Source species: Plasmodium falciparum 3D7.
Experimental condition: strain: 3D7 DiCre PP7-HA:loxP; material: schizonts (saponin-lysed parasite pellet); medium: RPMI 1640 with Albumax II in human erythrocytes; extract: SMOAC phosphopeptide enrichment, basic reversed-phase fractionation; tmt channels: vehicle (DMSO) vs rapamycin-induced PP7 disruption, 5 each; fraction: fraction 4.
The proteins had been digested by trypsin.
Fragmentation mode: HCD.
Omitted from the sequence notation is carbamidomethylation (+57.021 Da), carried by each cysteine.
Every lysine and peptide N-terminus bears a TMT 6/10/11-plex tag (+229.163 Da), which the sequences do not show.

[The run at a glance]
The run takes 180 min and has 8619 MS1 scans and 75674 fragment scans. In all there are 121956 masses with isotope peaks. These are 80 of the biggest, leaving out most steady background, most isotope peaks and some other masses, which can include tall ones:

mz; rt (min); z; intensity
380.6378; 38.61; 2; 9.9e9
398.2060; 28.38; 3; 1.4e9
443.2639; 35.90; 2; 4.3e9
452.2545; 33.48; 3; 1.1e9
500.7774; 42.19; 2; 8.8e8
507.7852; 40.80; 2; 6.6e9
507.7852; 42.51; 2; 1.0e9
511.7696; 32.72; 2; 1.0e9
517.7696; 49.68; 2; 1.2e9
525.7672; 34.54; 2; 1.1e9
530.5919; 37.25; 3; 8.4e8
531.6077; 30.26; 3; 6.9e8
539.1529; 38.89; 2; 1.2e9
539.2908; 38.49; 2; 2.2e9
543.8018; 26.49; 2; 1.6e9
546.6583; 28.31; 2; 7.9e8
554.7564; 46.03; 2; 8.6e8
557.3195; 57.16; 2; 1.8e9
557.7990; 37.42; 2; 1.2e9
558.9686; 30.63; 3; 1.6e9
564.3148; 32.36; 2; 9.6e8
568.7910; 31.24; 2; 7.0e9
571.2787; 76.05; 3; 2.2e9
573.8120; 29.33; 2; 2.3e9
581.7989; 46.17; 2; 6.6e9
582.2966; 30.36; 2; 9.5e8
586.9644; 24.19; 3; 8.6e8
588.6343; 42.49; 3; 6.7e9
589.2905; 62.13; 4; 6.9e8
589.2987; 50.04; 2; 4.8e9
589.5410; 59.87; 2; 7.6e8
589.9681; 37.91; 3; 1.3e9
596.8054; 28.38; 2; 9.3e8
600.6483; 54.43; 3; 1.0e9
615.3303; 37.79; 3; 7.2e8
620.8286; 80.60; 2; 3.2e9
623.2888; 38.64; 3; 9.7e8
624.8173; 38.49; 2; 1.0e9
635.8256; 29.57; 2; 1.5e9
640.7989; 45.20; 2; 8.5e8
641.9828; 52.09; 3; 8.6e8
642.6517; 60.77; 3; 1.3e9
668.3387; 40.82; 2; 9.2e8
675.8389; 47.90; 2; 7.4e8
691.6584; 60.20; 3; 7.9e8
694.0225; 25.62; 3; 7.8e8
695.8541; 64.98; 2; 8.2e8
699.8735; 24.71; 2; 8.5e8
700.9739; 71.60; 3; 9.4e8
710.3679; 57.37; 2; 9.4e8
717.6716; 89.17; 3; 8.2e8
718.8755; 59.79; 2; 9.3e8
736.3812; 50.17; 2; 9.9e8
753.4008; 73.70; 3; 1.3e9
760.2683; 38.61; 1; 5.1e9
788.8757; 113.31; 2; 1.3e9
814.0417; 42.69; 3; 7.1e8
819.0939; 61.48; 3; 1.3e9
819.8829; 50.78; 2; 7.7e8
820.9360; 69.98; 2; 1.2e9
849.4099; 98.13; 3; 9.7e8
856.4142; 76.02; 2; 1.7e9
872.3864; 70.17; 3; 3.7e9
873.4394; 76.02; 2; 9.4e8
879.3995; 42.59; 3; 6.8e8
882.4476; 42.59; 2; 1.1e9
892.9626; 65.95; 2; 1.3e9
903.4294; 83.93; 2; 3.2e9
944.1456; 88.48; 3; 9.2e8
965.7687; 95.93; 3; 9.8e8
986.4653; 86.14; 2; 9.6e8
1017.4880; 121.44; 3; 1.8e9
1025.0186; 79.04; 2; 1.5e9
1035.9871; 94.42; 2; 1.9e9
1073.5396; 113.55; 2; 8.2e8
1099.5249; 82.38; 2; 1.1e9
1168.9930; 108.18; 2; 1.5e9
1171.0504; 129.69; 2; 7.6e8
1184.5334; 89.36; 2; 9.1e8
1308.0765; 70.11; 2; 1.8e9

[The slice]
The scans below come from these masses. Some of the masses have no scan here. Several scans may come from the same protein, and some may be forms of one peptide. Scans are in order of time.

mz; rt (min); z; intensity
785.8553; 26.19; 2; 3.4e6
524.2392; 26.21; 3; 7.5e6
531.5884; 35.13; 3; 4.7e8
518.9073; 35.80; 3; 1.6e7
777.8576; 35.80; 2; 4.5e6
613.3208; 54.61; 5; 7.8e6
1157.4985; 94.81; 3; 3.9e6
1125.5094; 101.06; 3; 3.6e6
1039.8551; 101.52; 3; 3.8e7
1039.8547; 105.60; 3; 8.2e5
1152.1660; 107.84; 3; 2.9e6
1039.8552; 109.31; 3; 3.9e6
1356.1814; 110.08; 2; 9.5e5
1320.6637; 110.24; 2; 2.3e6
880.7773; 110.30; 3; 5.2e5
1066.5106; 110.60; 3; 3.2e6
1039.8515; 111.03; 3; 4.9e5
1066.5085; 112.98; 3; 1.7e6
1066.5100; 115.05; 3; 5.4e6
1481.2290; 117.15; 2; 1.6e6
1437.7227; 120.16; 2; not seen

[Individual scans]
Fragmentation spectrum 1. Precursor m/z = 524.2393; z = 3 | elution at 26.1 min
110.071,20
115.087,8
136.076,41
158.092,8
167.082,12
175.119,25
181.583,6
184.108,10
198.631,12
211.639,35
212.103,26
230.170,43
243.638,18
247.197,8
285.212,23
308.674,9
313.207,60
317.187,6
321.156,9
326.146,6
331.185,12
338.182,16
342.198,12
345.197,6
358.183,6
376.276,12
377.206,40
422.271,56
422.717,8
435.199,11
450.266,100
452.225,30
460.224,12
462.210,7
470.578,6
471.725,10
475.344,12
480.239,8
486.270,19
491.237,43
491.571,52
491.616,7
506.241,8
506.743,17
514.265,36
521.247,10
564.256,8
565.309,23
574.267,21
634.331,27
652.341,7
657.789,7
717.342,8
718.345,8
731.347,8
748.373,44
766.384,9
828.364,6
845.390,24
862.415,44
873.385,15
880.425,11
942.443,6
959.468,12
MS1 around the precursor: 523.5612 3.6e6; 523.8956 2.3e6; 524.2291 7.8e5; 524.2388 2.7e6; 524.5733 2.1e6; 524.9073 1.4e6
Assignments: {"imm(H)": 110.07, "imm(Y)": 136.08, "y1-NH3": 158.09, "y1": 175.12, "whole tag": 230.17, "y2-NH3": 321.16, "internal-PNN": 326.15, "y2": 338.18, "b1": 377.21, "y3-NH3": 435.20, "b2-CH4SO": 450.27, "y3": 452.23, "y8-H3PO4++": 480.24, "a2": 486.27, "b2": 514.27, "y4": 565.31, "y5-H3PO4": 634.33, "y6-H3PO4": 748.37, "y7-H3PO4": 862.42, "y8-H3PO4": 959.47}
Candidate sequences:
#1 M[+15.9949]HPNNS[+79.9663]INYR - 0.99

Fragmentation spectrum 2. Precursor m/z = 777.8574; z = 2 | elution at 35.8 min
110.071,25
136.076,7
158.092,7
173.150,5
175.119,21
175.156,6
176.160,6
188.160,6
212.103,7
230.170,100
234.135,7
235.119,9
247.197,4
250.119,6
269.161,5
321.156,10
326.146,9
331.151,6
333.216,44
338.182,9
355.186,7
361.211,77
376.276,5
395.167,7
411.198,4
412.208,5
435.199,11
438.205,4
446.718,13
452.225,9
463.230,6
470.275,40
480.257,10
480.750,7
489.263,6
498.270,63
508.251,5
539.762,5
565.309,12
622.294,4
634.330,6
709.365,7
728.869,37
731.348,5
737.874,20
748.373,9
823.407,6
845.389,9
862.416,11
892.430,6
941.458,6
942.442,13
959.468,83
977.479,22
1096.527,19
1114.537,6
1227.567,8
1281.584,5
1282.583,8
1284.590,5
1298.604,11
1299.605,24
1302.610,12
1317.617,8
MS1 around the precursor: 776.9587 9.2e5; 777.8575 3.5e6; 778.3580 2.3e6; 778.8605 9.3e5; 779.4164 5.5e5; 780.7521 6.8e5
Against scan 1, the neutral mass is about 16.00 Da lighter. The peaks in common include that scan's y1, y2, y3 and y4. Shifted by that mass: scan 1's b1 to 361.21, b2 to 498.27.
Assignments: {"imm(H)": 110.07, "imm(Y)": 136.08, "y1-NH3": 158.09, "y1": 175.12, "internal-PN": 212.10, "whole tag": 230.17, "internal-HP": 235.12, "y2-NH3": 321.16, "internal-PNN": 326.15, "a1": 333.22, "y2": 338.18, "b1": 361.21, "b5++": 412.21, "y3-NH3": 435.20, "b6-H3PO4++": 446.72, "y3": 452.23, "a2": 470.28, "b2-H2O": 480.26, "b2": 498.27, "y4": 565.31, "y5-H3PO4": 634.33, "b4": 709.37, "precursor-H3PO4++": 728.87, "y6-H3PO4": 748.37, "b5": 823.41, "y7-H3PO4": 862.42, "b6-H3PO4": 892.43, "y8-H3PO4": 959.47, "y9-H3PO4": 1096.53}
Candidate sequences:
#1 MHPNNS[+79.9663]INYR - 0.99

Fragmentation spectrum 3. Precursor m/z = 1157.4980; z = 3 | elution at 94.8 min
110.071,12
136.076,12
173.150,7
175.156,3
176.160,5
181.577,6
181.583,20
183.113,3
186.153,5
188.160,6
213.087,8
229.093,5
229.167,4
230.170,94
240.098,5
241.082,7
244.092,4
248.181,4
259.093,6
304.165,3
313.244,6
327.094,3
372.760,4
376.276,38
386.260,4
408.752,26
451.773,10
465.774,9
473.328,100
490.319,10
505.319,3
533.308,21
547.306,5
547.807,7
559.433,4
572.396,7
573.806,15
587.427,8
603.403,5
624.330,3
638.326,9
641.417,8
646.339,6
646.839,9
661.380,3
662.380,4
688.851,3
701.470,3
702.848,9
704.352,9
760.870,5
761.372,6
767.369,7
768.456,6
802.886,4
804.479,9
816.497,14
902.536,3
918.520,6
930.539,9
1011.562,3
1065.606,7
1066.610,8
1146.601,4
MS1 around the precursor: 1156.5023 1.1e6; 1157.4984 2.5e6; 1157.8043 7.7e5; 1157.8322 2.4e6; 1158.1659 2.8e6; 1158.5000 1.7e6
Assignments: {"imm(Y)": 136.08, "whole tag": 230.17, "y1": 376.28, "b3++": 408.75, "b4++": 465.77, "y2": 473.33, "b5++": 547.31, "a1": 559.43, "y3": 572.40, "b1": 587.43, "y4-H3PO4": 641.42, "b2": 701.47, "y5-H3PO4": 804.48, "b3": 816.50, "y6-H3PO4": 918.52, "b4": 930.54}
Candidate sequences:
#1 KNDNYM[+15.9949]DDNMS[+79.9663]IDDNDNYS[+79.9663]VPK - 0.95

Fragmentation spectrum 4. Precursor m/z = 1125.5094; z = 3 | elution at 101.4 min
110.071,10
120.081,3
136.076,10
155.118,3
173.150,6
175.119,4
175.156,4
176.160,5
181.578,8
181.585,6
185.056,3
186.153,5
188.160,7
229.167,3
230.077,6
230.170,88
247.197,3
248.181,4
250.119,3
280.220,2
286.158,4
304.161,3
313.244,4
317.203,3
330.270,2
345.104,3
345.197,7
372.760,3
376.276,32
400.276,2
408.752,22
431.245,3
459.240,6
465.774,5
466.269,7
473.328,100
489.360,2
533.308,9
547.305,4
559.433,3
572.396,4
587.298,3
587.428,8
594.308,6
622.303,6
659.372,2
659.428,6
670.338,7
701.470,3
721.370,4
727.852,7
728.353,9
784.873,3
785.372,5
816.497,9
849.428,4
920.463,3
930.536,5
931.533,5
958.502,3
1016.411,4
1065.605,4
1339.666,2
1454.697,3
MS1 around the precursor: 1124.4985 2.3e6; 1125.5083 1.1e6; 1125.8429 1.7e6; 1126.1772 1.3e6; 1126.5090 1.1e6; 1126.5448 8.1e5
Against scan 3, this peptide measures about 95.97 Da lighter. The peaks in common include that scan's b3, b3++, b4, b4++, b5++, y1, y2 and y3.
Assignments: {"imm(Y)": 136.08, "internal-ND": 230.08, "whole tag": 230.17, "internal-DDN": 345.10, "y1": 376.28, "b3++": 408.75, "b4++": 465.77, "y2": 473.33, "b5++": 547.31, "a1": 559.43, "y3": 572.40, "b1": 587.43, "y4": 659.43, "b7++": 670.34, "b2": 701.47, "b8++": 727.85, "b8++ M+1": 728.35, "b9++": 784.87, "b9++ M+1": 785.37, "b3": 816.50, "b4": 930.54, "b4 M+1": 931.53, "b7": 1339.67, "b8": 1454.70}
Candidate sequences:
#1 KNDNYMDDNMS[+79.9663]IDDNDNYSVPK - 0.50
#2 KNDNYMDDNMSIDDNDNY[+79.9663]SVPK - 0.45

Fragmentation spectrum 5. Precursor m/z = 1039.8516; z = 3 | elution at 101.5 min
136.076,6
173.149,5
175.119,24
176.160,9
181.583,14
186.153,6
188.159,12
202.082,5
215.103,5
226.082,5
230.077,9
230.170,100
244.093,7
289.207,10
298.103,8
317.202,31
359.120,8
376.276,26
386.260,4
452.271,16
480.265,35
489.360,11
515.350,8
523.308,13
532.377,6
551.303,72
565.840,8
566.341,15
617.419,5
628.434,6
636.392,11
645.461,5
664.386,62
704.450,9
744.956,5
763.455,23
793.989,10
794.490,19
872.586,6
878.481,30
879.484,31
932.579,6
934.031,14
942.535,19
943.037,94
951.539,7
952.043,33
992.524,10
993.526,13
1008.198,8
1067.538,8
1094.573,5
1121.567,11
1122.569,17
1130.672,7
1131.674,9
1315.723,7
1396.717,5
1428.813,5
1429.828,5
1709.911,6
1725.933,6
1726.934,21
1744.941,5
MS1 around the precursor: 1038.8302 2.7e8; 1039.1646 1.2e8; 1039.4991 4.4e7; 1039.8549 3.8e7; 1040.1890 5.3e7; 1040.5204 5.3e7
Assignments: {"imm(Y)": 136.08, "y1": 175.12, "whole tag": 230.17, "a1": 289.21, "b1": 317.20, "internal-DNE": 359.12, "a2": 452.27, "b2": 480.27, "y2-NH3": 515.35, "a3": 523.31, "y2": 532.38, "b3": 551.30, "y7++": 565.84, "y3-NH3": 628.43, "a4": 636.39, "y3": 645.46, "b4": 664.39, "b5": 763.46, "y5": 872.59, "b6": 878.48, "b6 M+1": 879.48, "b7": 992.52, "b7 M+1": 993.53, "b8": 1121.57, "y7": 1130.67, "y7 M+1": 1131.67}
Candidate sequences:
#1 SYALVDNEVGNS[+79.9663]NISDEENIIKR - 0.55
#2 SYALVDNEVGNSNIS[+79.9663]DEENIIKR - 0.45

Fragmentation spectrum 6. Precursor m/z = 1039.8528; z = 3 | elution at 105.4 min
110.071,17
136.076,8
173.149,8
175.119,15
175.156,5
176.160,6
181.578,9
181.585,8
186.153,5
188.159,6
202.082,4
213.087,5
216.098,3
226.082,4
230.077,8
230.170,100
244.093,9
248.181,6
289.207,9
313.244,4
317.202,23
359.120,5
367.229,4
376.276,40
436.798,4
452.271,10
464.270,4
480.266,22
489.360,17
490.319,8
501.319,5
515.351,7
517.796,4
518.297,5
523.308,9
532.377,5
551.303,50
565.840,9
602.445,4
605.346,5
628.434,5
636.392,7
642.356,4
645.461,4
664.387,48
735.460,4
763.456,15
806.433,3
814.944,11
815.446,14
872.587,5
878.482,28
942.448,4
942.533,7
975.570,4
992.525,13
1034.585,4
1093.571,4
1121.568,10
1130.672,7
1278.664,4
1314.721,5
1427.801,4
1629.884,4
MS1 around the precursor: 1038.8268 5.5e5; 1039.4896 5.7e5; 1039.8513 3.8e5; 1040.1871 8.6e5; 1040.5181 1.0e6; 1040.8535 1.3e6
Assignments: {"imm(Y)": 136.08, "y1": 175.12, "internal-NS": 202.08, "internal-NE-CO": 216.10, "internal-NE-H2O": 226.08, "internal-DN": 230.08, "whole tag": 230.17, "internal-NE": 244.09, "a1": 289.21, "b1": 317.20, "internal-DNE": 359.12, "y5++": 436.80, "a2": 452.27, "b2": 480.27, "y6++": 501.32, "y2-NH3": 515.35, "a3": 523.31, "y2": 532.38, "b3": 551.30, "y7++": 565.84, "y3-NH3": 628.43, "a4": 636.39, "y3": 645.46, "b4": 664.39, "a5": 735.46, "b5": 763.46, "y12-H3PO4++": 814.94, "y12-H3PO4++ M+1": 815.45, "y5": 872.59, "b6": 878.48, "b7": 992.53, "a8": 1093.57, "b8": 1121.57, "y7": 1130.67, "y9-H3PO4": 1314.72, "y10-H3PO4": 1427.80}
Candidate sequences:
#1 SYALVDNEVGNSNIS[+79.9663]DEENIIKR - 0.95
#2 SYALVDNEVGNS[+79.9663]NISDEENIIKR - 0.05

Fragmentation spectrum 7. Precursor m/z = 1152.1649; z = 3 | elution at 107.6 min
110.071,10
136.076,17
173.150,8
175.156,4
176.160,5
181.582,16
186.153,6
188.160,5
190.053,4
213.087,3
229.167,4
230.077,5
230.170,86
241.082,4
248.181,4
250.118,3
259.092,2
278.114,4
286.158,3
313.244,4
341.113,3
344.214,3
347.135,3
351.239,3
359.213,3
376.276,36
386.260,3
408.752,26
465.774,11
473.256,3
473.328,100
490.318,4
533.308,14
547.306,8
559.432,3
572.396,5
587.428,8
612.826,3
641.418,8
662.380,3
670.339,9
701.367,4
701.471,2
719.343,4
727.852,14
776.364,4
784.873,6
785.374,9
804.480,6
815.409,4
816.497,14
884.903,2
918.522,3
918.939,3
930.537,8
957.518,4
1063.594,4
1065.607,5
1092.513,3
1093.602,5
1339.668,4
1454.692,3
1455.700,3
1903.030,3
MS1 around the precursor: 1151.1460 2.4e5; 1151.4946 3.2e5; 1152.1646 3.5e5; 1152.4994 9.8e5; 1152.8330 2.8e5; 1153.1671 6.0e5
Compared with scan 3, this peptide measures about 16.00 Da lighter. Shared peaks include scan 3's b3, b3++, b4, b4++, b5++, y1, y2 and y3.
Assignments: {"imm(Y)": 136.08, "internal-ND": 230.08, "whole tag": 230.17, "internal-NY-CO": 250.12, "internal-NY": 278.11, "b2++": 351.24, "y1": 376.28, "b3++": 408.75, "b4++": 465.77, "y2": 473.33, "b5++": 547.31, "a1": 559.43, "y3": 572.40, "b1": 587.43, "b6++": 612.83, "y4-H3PO4": 641.42, "b7++": 670.34, "b2": 701.47, "b8-NH3++": 719.34, "b8++": 727.85, "b9-NH3++": 776.36, "b9++": 784.87, "b9++ M+1": 785.37, "y5-H3PO4": 804.48, "b3": 816.50, "b11-H3PO4++": 884.90, "y6-H3PO4": 918.52, "b4": 930.54, "a5": 1065.61, "b5": 1093.60, "b7": 1339.67, "b8": 1454.69, "b8 M+1": 1455.70}
Candidate sequences:
#1 KNDNYMDDNMS[+79.9663]IDDNDNYS[+79.9663]VPK - 0.99

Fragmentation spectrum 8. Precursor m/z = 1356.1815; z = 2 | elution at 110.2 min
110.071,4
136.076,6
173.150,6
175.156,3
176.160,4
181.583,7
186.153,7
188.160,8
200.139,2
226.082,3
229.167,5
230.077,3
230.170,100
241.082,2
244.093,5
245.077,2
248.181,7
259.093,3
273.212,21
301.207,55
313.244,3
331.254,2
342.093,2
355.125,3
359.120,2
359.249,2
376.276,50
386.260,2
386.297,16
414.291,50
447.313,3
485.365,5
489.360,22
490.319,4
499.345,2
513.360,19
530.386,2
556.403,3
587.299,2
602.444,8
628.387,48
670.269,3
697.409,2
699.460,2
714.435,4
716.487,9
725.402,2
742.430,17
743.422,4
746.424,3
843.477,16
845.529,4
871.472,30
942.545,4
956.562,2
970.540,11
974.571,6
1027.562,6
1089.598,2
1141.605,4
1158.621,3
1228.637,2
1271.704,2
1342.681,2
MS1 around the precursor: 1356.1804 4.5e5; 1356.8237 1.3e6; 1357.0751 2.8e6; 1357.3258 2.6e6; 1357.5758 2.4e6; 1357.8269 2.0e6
Assignments: {"internal-NE-H2O": 226.08, "internal-DN": 230.08, "whole tag": 230.17, "internal-EE-H2O": 241.08, "internal-NE": 244.09, "internal-DE": 245.08, "internal-EE": 259.09, "a1": 273.21, "b1": 301.21, "internal-DNE": 359.12, "y1-NH3": 359.25, "y1": 376.28, "a2": 386.30, "b2": 414.29, "a3": 485.37, "y2": 489.36, "b3": 513.36, "y3": 602.44, "b4": 628.39, "y4-NH3": 699.46, "a5": 714.44, "y4": 716.49, "b5-NH3": 725.40, "b5": 742.43, "a6": 843.48, "y5": 845.53, "b6": 871.47, "a7": 942.55, "y6-H2O": 956.56, "b7": 970.54, "y6": 974.57, "b8": 1027.56, "y7": 1089.60, "b9": 1141.61, "y8-H3PO4": 1158.62, "b10": 1228.64, "y9-H3PO4": 1271.70, "b11": 1342.68}
Candidate sequences:
#1 ALVDNEVGNSNIS[+79.9663]DEENIIK - 0.99

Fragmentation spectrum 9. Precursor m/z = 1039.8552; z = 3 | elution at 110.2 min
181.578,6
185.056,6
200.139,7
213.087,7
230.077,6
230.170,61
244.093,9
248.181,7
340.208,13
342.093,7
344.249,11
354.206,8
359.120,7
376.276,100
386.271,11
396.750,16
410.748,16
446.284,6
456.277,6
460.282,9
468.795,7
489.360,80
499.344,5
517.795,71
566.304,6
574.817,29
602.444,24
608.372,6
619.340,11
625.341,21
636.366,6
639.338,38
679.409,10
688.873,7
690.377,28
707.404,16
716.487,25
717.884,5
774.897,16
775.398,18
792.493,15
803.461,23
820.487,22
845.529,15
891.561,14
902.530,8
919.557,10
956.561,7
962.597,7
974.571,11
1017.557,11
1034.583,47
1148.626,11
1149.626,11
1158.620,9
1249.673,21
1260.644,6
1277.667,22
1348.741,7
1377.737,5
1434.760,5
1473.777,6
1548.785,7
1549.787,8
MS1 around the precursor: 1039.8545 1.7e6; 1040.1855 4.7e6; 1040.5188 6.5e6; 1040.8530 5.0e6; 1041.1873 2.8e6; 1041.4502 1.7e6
Compared with scan 8, the neutral mass is about 406.20 Da heavier. The peaks in common include scan 8's y1, y2, y3, y4, y5 and y6. Moved by the same mass: scan 8's b1 to 707.40 (b4 here), b2 to 820.49 (b5 here), b3 to 919.56 (b6 here), b4 to 1034.58 (b7 here), b5 to 1148.63 (b8 here).
Assignments: {"internal-DN": 230.08, "whole tag": 230.17, "internal-NE": 244.09, "b4++": 354.21, "internal-DNE": 359.12, "y1": 376.28, "b1": 386.27, "b5++": 410.75, "b2-NH3": 456.28, "b6++": 460.28, "y2": 489.36, "b7++": 517.80, "b8-NH3++": 566.30, "b8++": 574.82, "y3": 602.44, "a3": 608.37, "b3-NH3": 619.34, "b3": 636.37, "b9++": 639.34, "a4": 679.41, "b10++": 688.87, "b4-NH3": 690.38, "b4": 707.40, "y4": 716.49, "a5": 792.49, "b5-NH3": 803.46, "b5": 820.49, "y5": 845.53, "a6": 891.56, "b6-NH3": 902.53, "b6": 919.56, "y6-H2O": 956.56, "y6": 974.57, "b7-NH3": 1017.56, "b7": 1034.58, "b8": 1148.63, "b8 M+1": 1149.63, "y8-H3PO4": 1158.62, "a9": 1249.67, "b9-NH3": 1260.64, "b9": 1277.67}
Candidate sequences:
#1 RSYALVDNEVGNSNIS[+79.9663]DEENIIK - 0.80
#2 RSYALVDNEVGNS[+79.9663]NISDEENIIK - 0.15

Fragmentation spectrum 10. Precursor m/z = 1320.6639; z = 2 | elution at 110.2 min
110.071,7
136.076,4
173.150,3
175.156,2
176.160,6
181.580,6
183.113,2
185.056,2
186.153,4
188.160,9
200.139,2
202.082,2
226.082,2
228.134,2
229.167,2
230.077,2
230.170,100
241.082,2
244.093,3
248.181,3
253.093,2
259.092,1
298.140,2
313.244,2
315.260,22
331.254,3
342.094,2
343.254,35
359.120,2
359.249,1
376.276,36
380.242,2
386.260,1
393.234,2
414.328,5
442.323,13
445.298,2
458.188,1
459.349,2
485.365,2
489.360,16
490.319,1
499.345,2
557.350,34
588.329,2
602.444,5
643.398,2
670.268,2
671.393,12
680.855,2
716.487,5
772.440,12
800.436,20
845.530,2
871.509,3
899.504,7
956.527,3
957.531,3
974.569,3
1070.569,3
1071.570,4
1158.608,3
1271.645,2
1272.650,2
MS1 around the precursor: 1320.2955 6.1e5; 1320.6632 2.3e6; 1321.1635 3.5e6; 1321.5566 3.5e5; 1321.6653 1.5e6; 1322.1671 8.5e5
Compared with scan 8, the neutral mass is about 71.04 Da lighter. The peaks in common include that scan's y1, y2, y3, y4, y5 and y6. Shifted by that mass: scan 8's b2 to 343.25 (b1 here), b3 to 442.32 (b2 here), b4 to 557.35 (b3 here), b5 to 671.39 (b4 here), b6 to 800.44 (b5 here).
Assignments: {"internal-NI-CO": 200.14, "internal-NS": 202.08, "internal-NE-H2O": 226.08, "internal-NI": 228.13, "internal-DN": 230.08, "whole tag": 230.17, "internal-EE-H2O": 241.08, "internal-NE": 244.09, "internal-EE": 259.09, "a1": 315.26, "b1": 343.25, "internal-DNE": 359.12, "y1-NH3": 359.25, "y1": 376.28, "a2": 414.33, "b2": 442.32, "internal-VDNE": 458.19, "y2": 489.36, "b3": 557.35, "y3": 602.44, "a4": 643.40, "b4": 671.39, "y4": 716.49, "a5": 772.44, "b5": 800.44, "y5": 845.53, "a6": 871.51, "b6": 899.50, "b7": 956.53, "y6": 974.57, "b8": 1070.57, "b8 M+1": 1071.57, "b10": 1271.65, "b10 M+1": 1272.65}
Candidate sequences:
#1 LVDNEVGNSNIS[+79.9663]DEENIIK - 0.95

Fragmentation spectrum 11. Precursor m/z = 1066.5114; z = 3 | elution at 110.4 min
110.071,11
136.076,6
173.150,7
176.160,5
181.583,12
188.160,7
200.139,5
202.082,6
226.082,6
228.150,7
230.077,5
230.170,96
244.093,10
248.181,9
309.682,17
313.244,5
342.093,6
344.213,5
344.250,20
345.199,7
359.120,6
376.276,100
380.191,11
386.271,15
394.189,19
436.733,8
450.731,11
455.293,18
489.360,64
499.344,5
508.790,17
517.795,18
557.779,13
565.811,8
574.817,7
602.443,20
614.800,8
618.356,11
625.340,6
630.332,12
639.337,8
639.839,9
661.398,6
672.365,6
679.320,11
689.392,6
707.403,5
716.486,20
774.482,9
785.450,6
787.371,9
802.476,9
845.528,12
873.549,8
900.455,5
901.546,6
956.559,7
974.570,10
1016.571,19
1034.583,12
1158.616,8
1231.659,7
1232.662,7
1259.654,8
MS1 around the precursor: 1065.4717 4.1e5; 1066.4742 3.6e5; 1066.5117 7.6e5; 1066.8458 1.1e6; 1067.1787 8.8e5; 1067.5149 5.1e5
Relative to scan 8, this peptide measures about 486.16 Da heavier. Shared peaks include that scan's y1, y2, y3, y4, y5 and y6. Shifted by that mass: that scan's b1 to 787.37 (b4 here), b2 to 900.46 (b5 here).
Assignments: {"imm(Y)": 136.08, "internal-NS": 202.08, "internal-NE-H2O": 226.08, "b2-H3PO4++": 228.15, "internal-DN": 230.08, "whole tag": 230.17, "internal-NE": 244.09, "b3-H3PO4++": 309.68, "b4-H3PO4++": 345.20, "internal-DNE": 359.12, "y1": 376.28, "b1": 386.27, "b4++": 394.19, "b5++": 450.73, "b2-H3PO4": 455.29, "y2": 489.36, "b7-H3PO4++": 508.79, "b7++": 557.78, "b8-H3PO4++": 565.81, "y3": 602.44, "b8++": 614.80, "b3-H3PO4": 618.36, "b9-H3PO4++": 630.33, "b9++": 679.32, "b4-H3PO4": 689.39, "y4": 716.49, "b4": 787.37, "b5-H3PO4": 802.48, "y5": 845.53, "b5": 900.46, "b6-H3PO4": 901.55, "y6-H2O": 956.56, "y6": 974.57, "b7-H3PO4": 1016.57, "y8-H3PO4": 1158.62, "b9-H3PO4": 1259.65}
Candidate sequences:
#1 RS[+79.9663]YALVDNEVGNSNIS[+79.9663]DEENIIK - 0.75
#2 RS[+79.9663]YALVDNEVGNS[+79.9663]NISDEENIIK - 0.20

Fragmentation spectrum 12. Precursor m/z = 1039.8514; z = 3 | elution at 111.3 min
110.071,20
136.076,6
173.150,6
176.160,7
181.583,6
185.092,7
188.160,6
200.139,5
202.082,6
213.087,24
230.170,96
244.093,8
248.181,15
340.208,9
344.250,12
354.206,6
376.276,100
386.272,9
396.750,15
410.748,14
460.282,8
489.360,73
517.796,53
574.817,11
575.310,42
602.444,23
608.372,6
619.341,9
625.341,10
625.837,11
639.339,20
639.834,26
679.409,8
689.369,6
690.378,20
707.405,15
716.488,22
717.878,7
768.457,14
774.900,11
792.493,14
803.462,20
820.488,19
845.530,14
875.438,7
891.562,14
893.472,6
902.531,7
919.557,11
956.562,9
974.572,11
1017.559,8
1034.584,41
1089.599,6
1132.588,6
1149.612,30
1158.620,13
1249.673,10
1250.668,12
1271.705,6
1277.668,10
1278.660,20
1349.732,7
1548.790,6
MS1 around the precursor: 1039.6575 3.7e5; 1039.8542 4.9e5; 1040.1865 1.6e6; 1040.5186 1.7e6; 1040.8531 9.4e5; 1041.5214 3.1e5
Relative to scan 8, the neutral mass is about 406.18 Da heavier. Shared peaks include that scan's y1, y2, y3, y4, y5, y6 and y7. Shifted by that mass: scan 8's b1 to 707.41 (b4 here), b2 to 820.49 (b5 here), b3 to 919.56 (b6 here), b4 to 1034.58 (b7 here), b6 to 1277.67 (b9 here).
Assignments: {"imm(Y)": 136.08, "internal-NS": 202.08, "whole tag": 230.17, "internal-NE": 244.09, "b4++": 354.21, "y1": 376.28, "b1": 386.27, "b5++": 410.75, "b6++": 460.28, "y2": 489.36, "b7++": 517.80, "b8++": 574.82, "y3": 602.44, "a3": 608.37, "b3-NH3": 619.34, "b9++": 639.34, "b9++ M+1": 639.83, "a4": 679.41, "b4-NH3": 690.38, "b4": 707.41, "y4": 716.49, "a5": 792.49, "b5-NH3": 803.46, "b5": 820.49, "y5": 845.53, "a6": 891.56, "b6-NH3": 902.53, "b6": 919.56, "y6-H2O": 956.56, "y6": 974.57, "b7-NH3": 1017.56, "b7": 1034.58, "y7": 1089.60, "y8-H3PO4": 1158.62, "a9": 1249.67, "a9 M+1": 1250.67, "y9-H3PO4": 1271.71, "b9": 1277.67}
Candidate sequences:
#1 RSYALVDNEVGNSNIS[+79.9663]DEENIIK - 0.95

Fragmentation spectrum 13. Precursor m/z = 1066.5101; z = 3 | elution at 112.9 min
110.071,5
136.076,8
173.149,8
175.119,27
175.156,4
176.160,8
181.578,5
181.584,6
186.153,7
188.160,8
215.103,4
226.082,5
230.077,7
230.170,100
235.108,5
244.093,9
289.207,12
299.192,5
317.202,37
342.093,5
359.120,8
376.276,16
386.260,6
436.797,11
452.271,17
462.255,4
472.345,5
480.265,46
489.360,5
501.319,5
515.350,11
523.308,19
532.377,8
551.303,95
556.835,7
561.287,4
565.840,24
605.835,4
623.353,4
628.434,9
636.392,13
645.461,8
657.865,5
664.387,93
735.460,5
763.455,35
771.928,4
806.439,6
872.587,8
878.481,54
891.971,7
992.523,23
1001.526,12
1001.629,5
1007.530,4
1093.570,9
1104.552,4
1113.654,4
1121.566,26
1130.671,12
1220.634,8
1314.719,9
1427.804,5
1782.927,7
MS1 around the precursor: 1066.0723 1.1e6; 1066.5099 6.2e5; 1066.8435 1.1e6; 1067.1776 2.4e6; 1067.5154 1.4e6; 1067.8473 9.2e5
Relative to scan 6, the neutral mass is about 79.97 Da heavier. Recurring here: scan 6's y1, y2, y3, y5, y5++, y6++, y7 and y7++.
Assignments: {"imm(Y)": 136.08, "y1": 175.12, "internal-VD": 215.10, "internal-NE-H2O": 226.08, "internal-DN": 230.08, "whole tag": 230.17, "internal-YA": 235.11, "internal-NE": 244.09, "a1": 289.21, "b1": 317.20, "internal-DNE": 359.12, "y5++": 436.80, "a2": 452.27, "b2-H2O": 462.26, "b2": 480.27, "y6++": 501.32, "y2-NH3": 515.35, "a3": 523.31, "y2": 532.38, "b3": 551.30, "y7-H2O++": 556.84, "y7++": 565.84, "y8++": 623.35, "y3-NH3": 628.43, "a4": 636.39, "y3": 645.46, "y9-H3PO4++": 657.87, "b4": 664.39, "a5": 735.46, "b5": 763.46, "y5": 872.59, "b6": 878.48, "b7": 992.52, "y6": 1001.63, "a8": 1093.57, "y7-NH3": 1113.65, "b8": 1121.57, "y7": 1130.67, "b9": 1220.63, "y9-H3PO4": 1314.72, "y10-H3PO4": 1427.80}
Candidate sequences:
#1 SYALVDNEVGNS[+79.9663]NIS[+79.9663]DEENIIKR - 0.99

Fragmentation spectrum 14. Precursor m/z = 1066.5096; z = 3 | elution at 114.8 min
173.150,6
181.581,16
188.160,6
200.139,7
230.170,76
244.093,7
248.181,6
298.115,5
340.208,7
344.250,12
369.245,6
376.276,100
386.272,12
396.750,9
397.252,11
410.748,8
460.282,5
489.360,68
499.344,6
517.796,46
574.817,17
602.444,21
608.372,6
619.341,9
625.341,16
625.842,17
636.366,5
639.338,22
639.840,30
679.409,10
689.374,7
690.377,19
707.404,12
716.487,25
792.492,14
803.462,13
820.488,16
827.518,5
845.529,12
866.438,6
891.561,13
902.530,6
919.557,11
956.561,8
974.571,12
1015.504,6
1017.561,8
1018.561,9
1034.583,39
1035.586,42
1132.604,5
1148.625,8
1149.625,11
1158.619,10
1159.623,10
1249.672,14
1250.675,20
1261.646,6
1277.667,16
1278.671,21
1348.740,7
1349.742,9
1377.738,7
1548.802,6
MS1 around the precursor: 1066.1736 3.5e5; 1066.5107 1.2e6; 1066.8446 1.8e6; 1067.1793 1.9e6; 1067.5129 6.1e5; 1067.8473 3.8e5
Relative to scan 12, the neutral mass is about 79.97 Da heavier. Recurring here: scan 12's b9, b9++, y1, y2, y3, y4, y5 and y6.
Assignments: {"whole tag": 230.17, "internal-NE": 244.09, "y1": 376.28, "b1": 386.27, "b5++": 410.75, "b6++": 460.28, "y2": 489.36, "b7++": 517.80, "b8++": 574.82, "y3": 602.44, "a3": 608.37, "b3-NH3": 619.34, "b3": 636.37, "b9++": 639.34, "b9++ M+1": 639.84, "a4": 679.41, "b4-NH3": 690.38, "b4": 707.40, "y4": 716.49, "a5": 792.49, "b5-NH3": 803.46, "b5": 820.49, "y5-H2O": 827.52, "y5": 845.53, "a6": 891.56, "b6-NH3": 902.53, "b6": 919.56, "y6-H2O": 956.56, "y6": 974.57, "b7-NH3": 1017.56, "b7-NH3 M+1": 1018.56, "b7": 1034.58, "b7 M+1": 1035.59, "b8": 1148.63, "b8 M+1": 1149.63, "y8-H3PO4": 1158.62, "y8-H3PO4 M+1": 1159.62, "a9": 1249.67, "a9 M+1": 1250.68, "b9": 1277.67, "b9 M+1": 1278.67}
Candidate sequences:
#1 RSYALVDNEVGNS[+79.9663]NIS[+79.9663]DEENIIK - 0.99

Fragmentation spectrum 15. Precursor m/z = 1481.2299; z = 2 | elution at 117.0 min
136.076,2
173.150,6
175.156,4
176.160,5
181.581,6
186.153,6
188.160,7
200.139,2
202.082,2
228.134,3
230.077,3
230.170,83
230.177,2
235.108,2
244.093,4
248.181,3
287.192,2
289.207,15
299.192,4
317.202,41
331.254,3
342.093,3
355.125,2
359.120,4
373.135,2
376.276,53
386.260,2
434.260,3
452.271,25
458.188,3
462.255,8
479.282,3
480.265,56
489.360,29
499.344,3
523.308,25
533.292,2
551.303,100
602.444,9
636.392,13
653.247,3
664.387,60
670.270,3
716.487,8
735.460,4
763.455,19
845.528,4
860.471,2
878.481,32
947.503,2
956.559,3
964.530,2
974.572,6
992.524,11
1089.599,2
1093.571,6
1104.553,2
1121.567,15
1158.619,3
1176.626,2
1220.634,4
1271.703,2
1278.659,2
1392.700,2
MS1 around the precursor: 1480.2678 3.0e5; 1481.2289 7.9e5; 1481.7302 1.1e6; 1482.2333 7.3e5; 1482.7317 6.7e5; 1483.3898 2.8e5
Against scan 12, this peptide measures about 156.09 Da lighter. Recurring here: scan 12's y1, y2, y3, y4, y5, y6 and y7. Moved by the same mass: that scan's b5 to 664.39 (b4 here), b6 to 763.46 (b5 here), b7 to 878.48 (b6 here), b9 to 1121.57 (b8 here).
Assignments: {"imm(Y)": 136.08, "internal-NI-CO": 200.14, "internal-DN-CO": 202.08, "internal-NI": 228.13, "internal-DN": 230.08, "whole tag": 230.17, "internal-YA": 235.11, "internal-NE": 244.09, "a1": 289.21, "b1": 317.20, "internal-EEN-H2O": 355.13, "internal-DNE": 359.12, "internal-EEN": 373.14, "y1": 376.28, "a2": 452.27, "internal-VDNE": 458.19, "b2-H2O": 462.26, "b2": 480.27, "y2": 489.36, "a3": 523.31, "b3-H2O": 533.29, "b3": 551.30, "y3": 602.44, "a4": 636.39, "b4": 664.39, "y4": 716.49, "a5": 735.46, "b5": 763.46, "y5": 845.53, "b6-H2O": 860.47, "b6": 878.48, "y6-H2O": 956.56, "a7": 964.53, "y6": 974.57, "b7": 992.52, "y7": 1089.60, "a8": 1093.57, "b8": 1121.57, "y8-H2O": 1158.62, "y8": 1176.63, "b9": 1220.63, "y9-H2O": 1271.70}
Candidate sequences:
#1 SYALVDNEVGNS[+79.9663]NISDEENIIK - 0.60
#2 SYALVDNEVGNSNIS[+79.9663]DEENIIK - 0.40

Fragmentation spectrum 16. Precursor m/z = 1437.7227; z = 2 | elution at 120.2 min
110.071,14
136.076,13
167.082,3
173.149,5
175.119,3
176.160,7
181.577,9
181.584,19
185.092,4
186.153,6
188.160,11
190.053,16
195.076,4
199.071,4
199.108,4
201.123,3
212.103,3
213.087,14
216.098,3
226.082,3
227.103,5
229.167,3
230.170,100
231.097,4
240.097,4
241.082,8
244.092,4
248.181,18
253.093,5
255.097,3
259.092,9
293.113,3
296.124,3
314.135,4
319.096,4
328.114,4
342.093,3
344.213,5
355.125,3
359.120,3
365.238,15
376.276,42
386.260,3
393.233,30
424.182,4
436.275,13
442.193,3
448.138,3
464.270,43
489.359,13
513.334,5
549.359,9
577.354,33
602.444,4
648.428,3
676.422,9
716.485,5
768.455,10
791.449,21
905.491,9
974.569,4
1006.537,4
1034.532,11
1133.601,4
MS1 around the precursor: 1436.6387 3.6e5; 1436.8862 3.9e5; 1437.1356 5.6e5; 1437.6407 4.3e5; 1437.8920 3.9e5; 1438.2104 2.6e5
Relative to scan 8, the neutral mass is about 163.08 Da heavier. The peaks in common include that scan's y1, y2, y3, y4 and y6. Moved by the same mass: scan 8's b6 to 1034.53 (b7 here), b7 to 1133.60 (b8 here).
Assignments: {"imm(Y)": 136.08, "internal-NE-CO": 216.10, "internal-NE-H2O": 226.08, "whole tag": 230.17, "internal-EE-CO": 231.10, "internal-EE-H2O": 241.08, "internal-NE": 244.09, "internal-EE": 259.09, "internal-DNE": 359.12, "a1": 365.24, "y1": 376.28, "b1": 393.23, "a2": 436.28, "b2": 464.27, "y2": 489.36, "a3": 549.36, "b3": 577.35, "y3": 602.44, "a4": 648.43, "b4": 676.42, "y4": 716.49, "b5": 791.45, "b6": 905.49, "y6": 974.57, "a7": 1006.54, "b7": 1034.53, "b8": 1133.60}
Candidate sequences:
#1 YALVDNEVGNSNIS[+79.9663]DEENIIK - 0.65
#2 YALVDNEVGNS[+79.9663]NISDEENIIK - 0.25

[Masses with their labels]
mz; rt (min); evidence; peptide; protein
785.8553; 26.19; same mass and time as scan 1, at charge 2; M[+15.9949]HPNNS[+79.9663]INYR; RNA-binding protein, putative (C6KSP9)
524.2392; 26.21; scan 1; M[+15.9949]HPNNS[+79.9663]INYR; RNA-binding protein, putative (C6KSP9)
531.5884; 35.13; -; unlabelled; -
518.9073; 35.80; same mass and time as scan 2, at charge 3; MHPNNS[+79.9663]INYR; RNA-binding protein, putative (C6KSP9)
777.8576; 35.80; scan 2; MHPNNS[+79.9663]INYR; RNA-binding protein, putative (C6KSP9)
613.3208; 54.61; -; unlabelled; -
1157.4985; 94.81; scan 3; KNDNYM[+15.9949]DDNMS[+79.9663]IDDNDNYS[+79.9663]VPK; RNA-binding protein, putative (C6KSP9)
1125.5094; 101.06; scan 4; KNDNYMDDNMS[+79.9663]IDDNDNYSVPK (site uncertain); RNA-binding protein, putative (C6KSP9)
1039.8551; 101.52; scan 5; SYALVDNEVGNS[+79.9663]NISDEENIIKR (site uncertain); RNA-binding protein, putative (C6KSP9)
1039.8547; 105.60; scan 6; SYALVDNEVGNSNIS[+79.9663]DEENIIKR (site uncertain); RNA-binding protein, putative (C6KSP9)
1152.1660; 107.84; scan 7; KNDNYMDDNMS[+79.9663]IDDNDNYS[+79.9663]VPK; RNA-binding protein, putative (C6KSP9)
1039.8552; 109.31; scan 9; RSYALVDNEVGNSNIS[+79.9663]DEENIIK (site uncertain); RNA-binding protein, putative (C6KSP9)
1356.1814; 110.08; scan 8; ALVDNEVGNSNIS[+79.9663]DEENIIK; RNA-binding protein, putative (C6KSP9)
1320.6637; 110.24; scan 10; LVDNEVGNSNIS[+79.9663]DEENIIK; RNA-binding protein, putative (C6KSP9)
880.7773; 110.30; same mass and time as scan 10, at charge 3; LVDNEVGNSNIS[+79.9663]DEENIIK; RNA-binding protein, putative (C6KSP9)
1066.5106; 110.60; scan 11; RS[+79.9663]YALVDNEVGNSNIS[+79.9663]DEENIIK (site uncertain); RNA-binding protein, putative (C6KSP9)
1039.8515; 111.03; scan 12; RSYALVDNEVGNSNIS[+79.9663]DEENIIK; RNA-binding protein, putative (C6KSP9)
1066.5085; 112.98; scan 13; SYALVDNEVGNS[+79.9663]NIS[+79.9663]DEENIIKR; RNA-binding protein, putative (C6KSP9)
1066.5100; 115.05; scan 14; RSYALVDNEVGNS[+79.9663]NIS[+79.9663]DEENIIK; RNA-binding protein, putative (C6KSP9)
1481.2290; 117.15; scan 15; SYALVDNEVGNS[+79.9663]NISDEENIIK (site uncertain); RNA-binding protein, putative (C6KSP9)
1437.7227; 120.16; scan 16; YALVDNEVGNSNIS[+79.9663]DEENIIK (site uncertain); RNA-binding protein, putative (C6KSP9)

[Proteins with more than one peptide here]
- Scans 1, 2, 3, 4, 5, 6, 7, 8, 9, 10, 11, 12, 13, 14, 15 and 16: 8 peptides of RNA-binding protein, putative (PF3D7_0605100, C6KSP9). These scans cover residues 7-30, 301-310 and 344-365 of its 755 residues.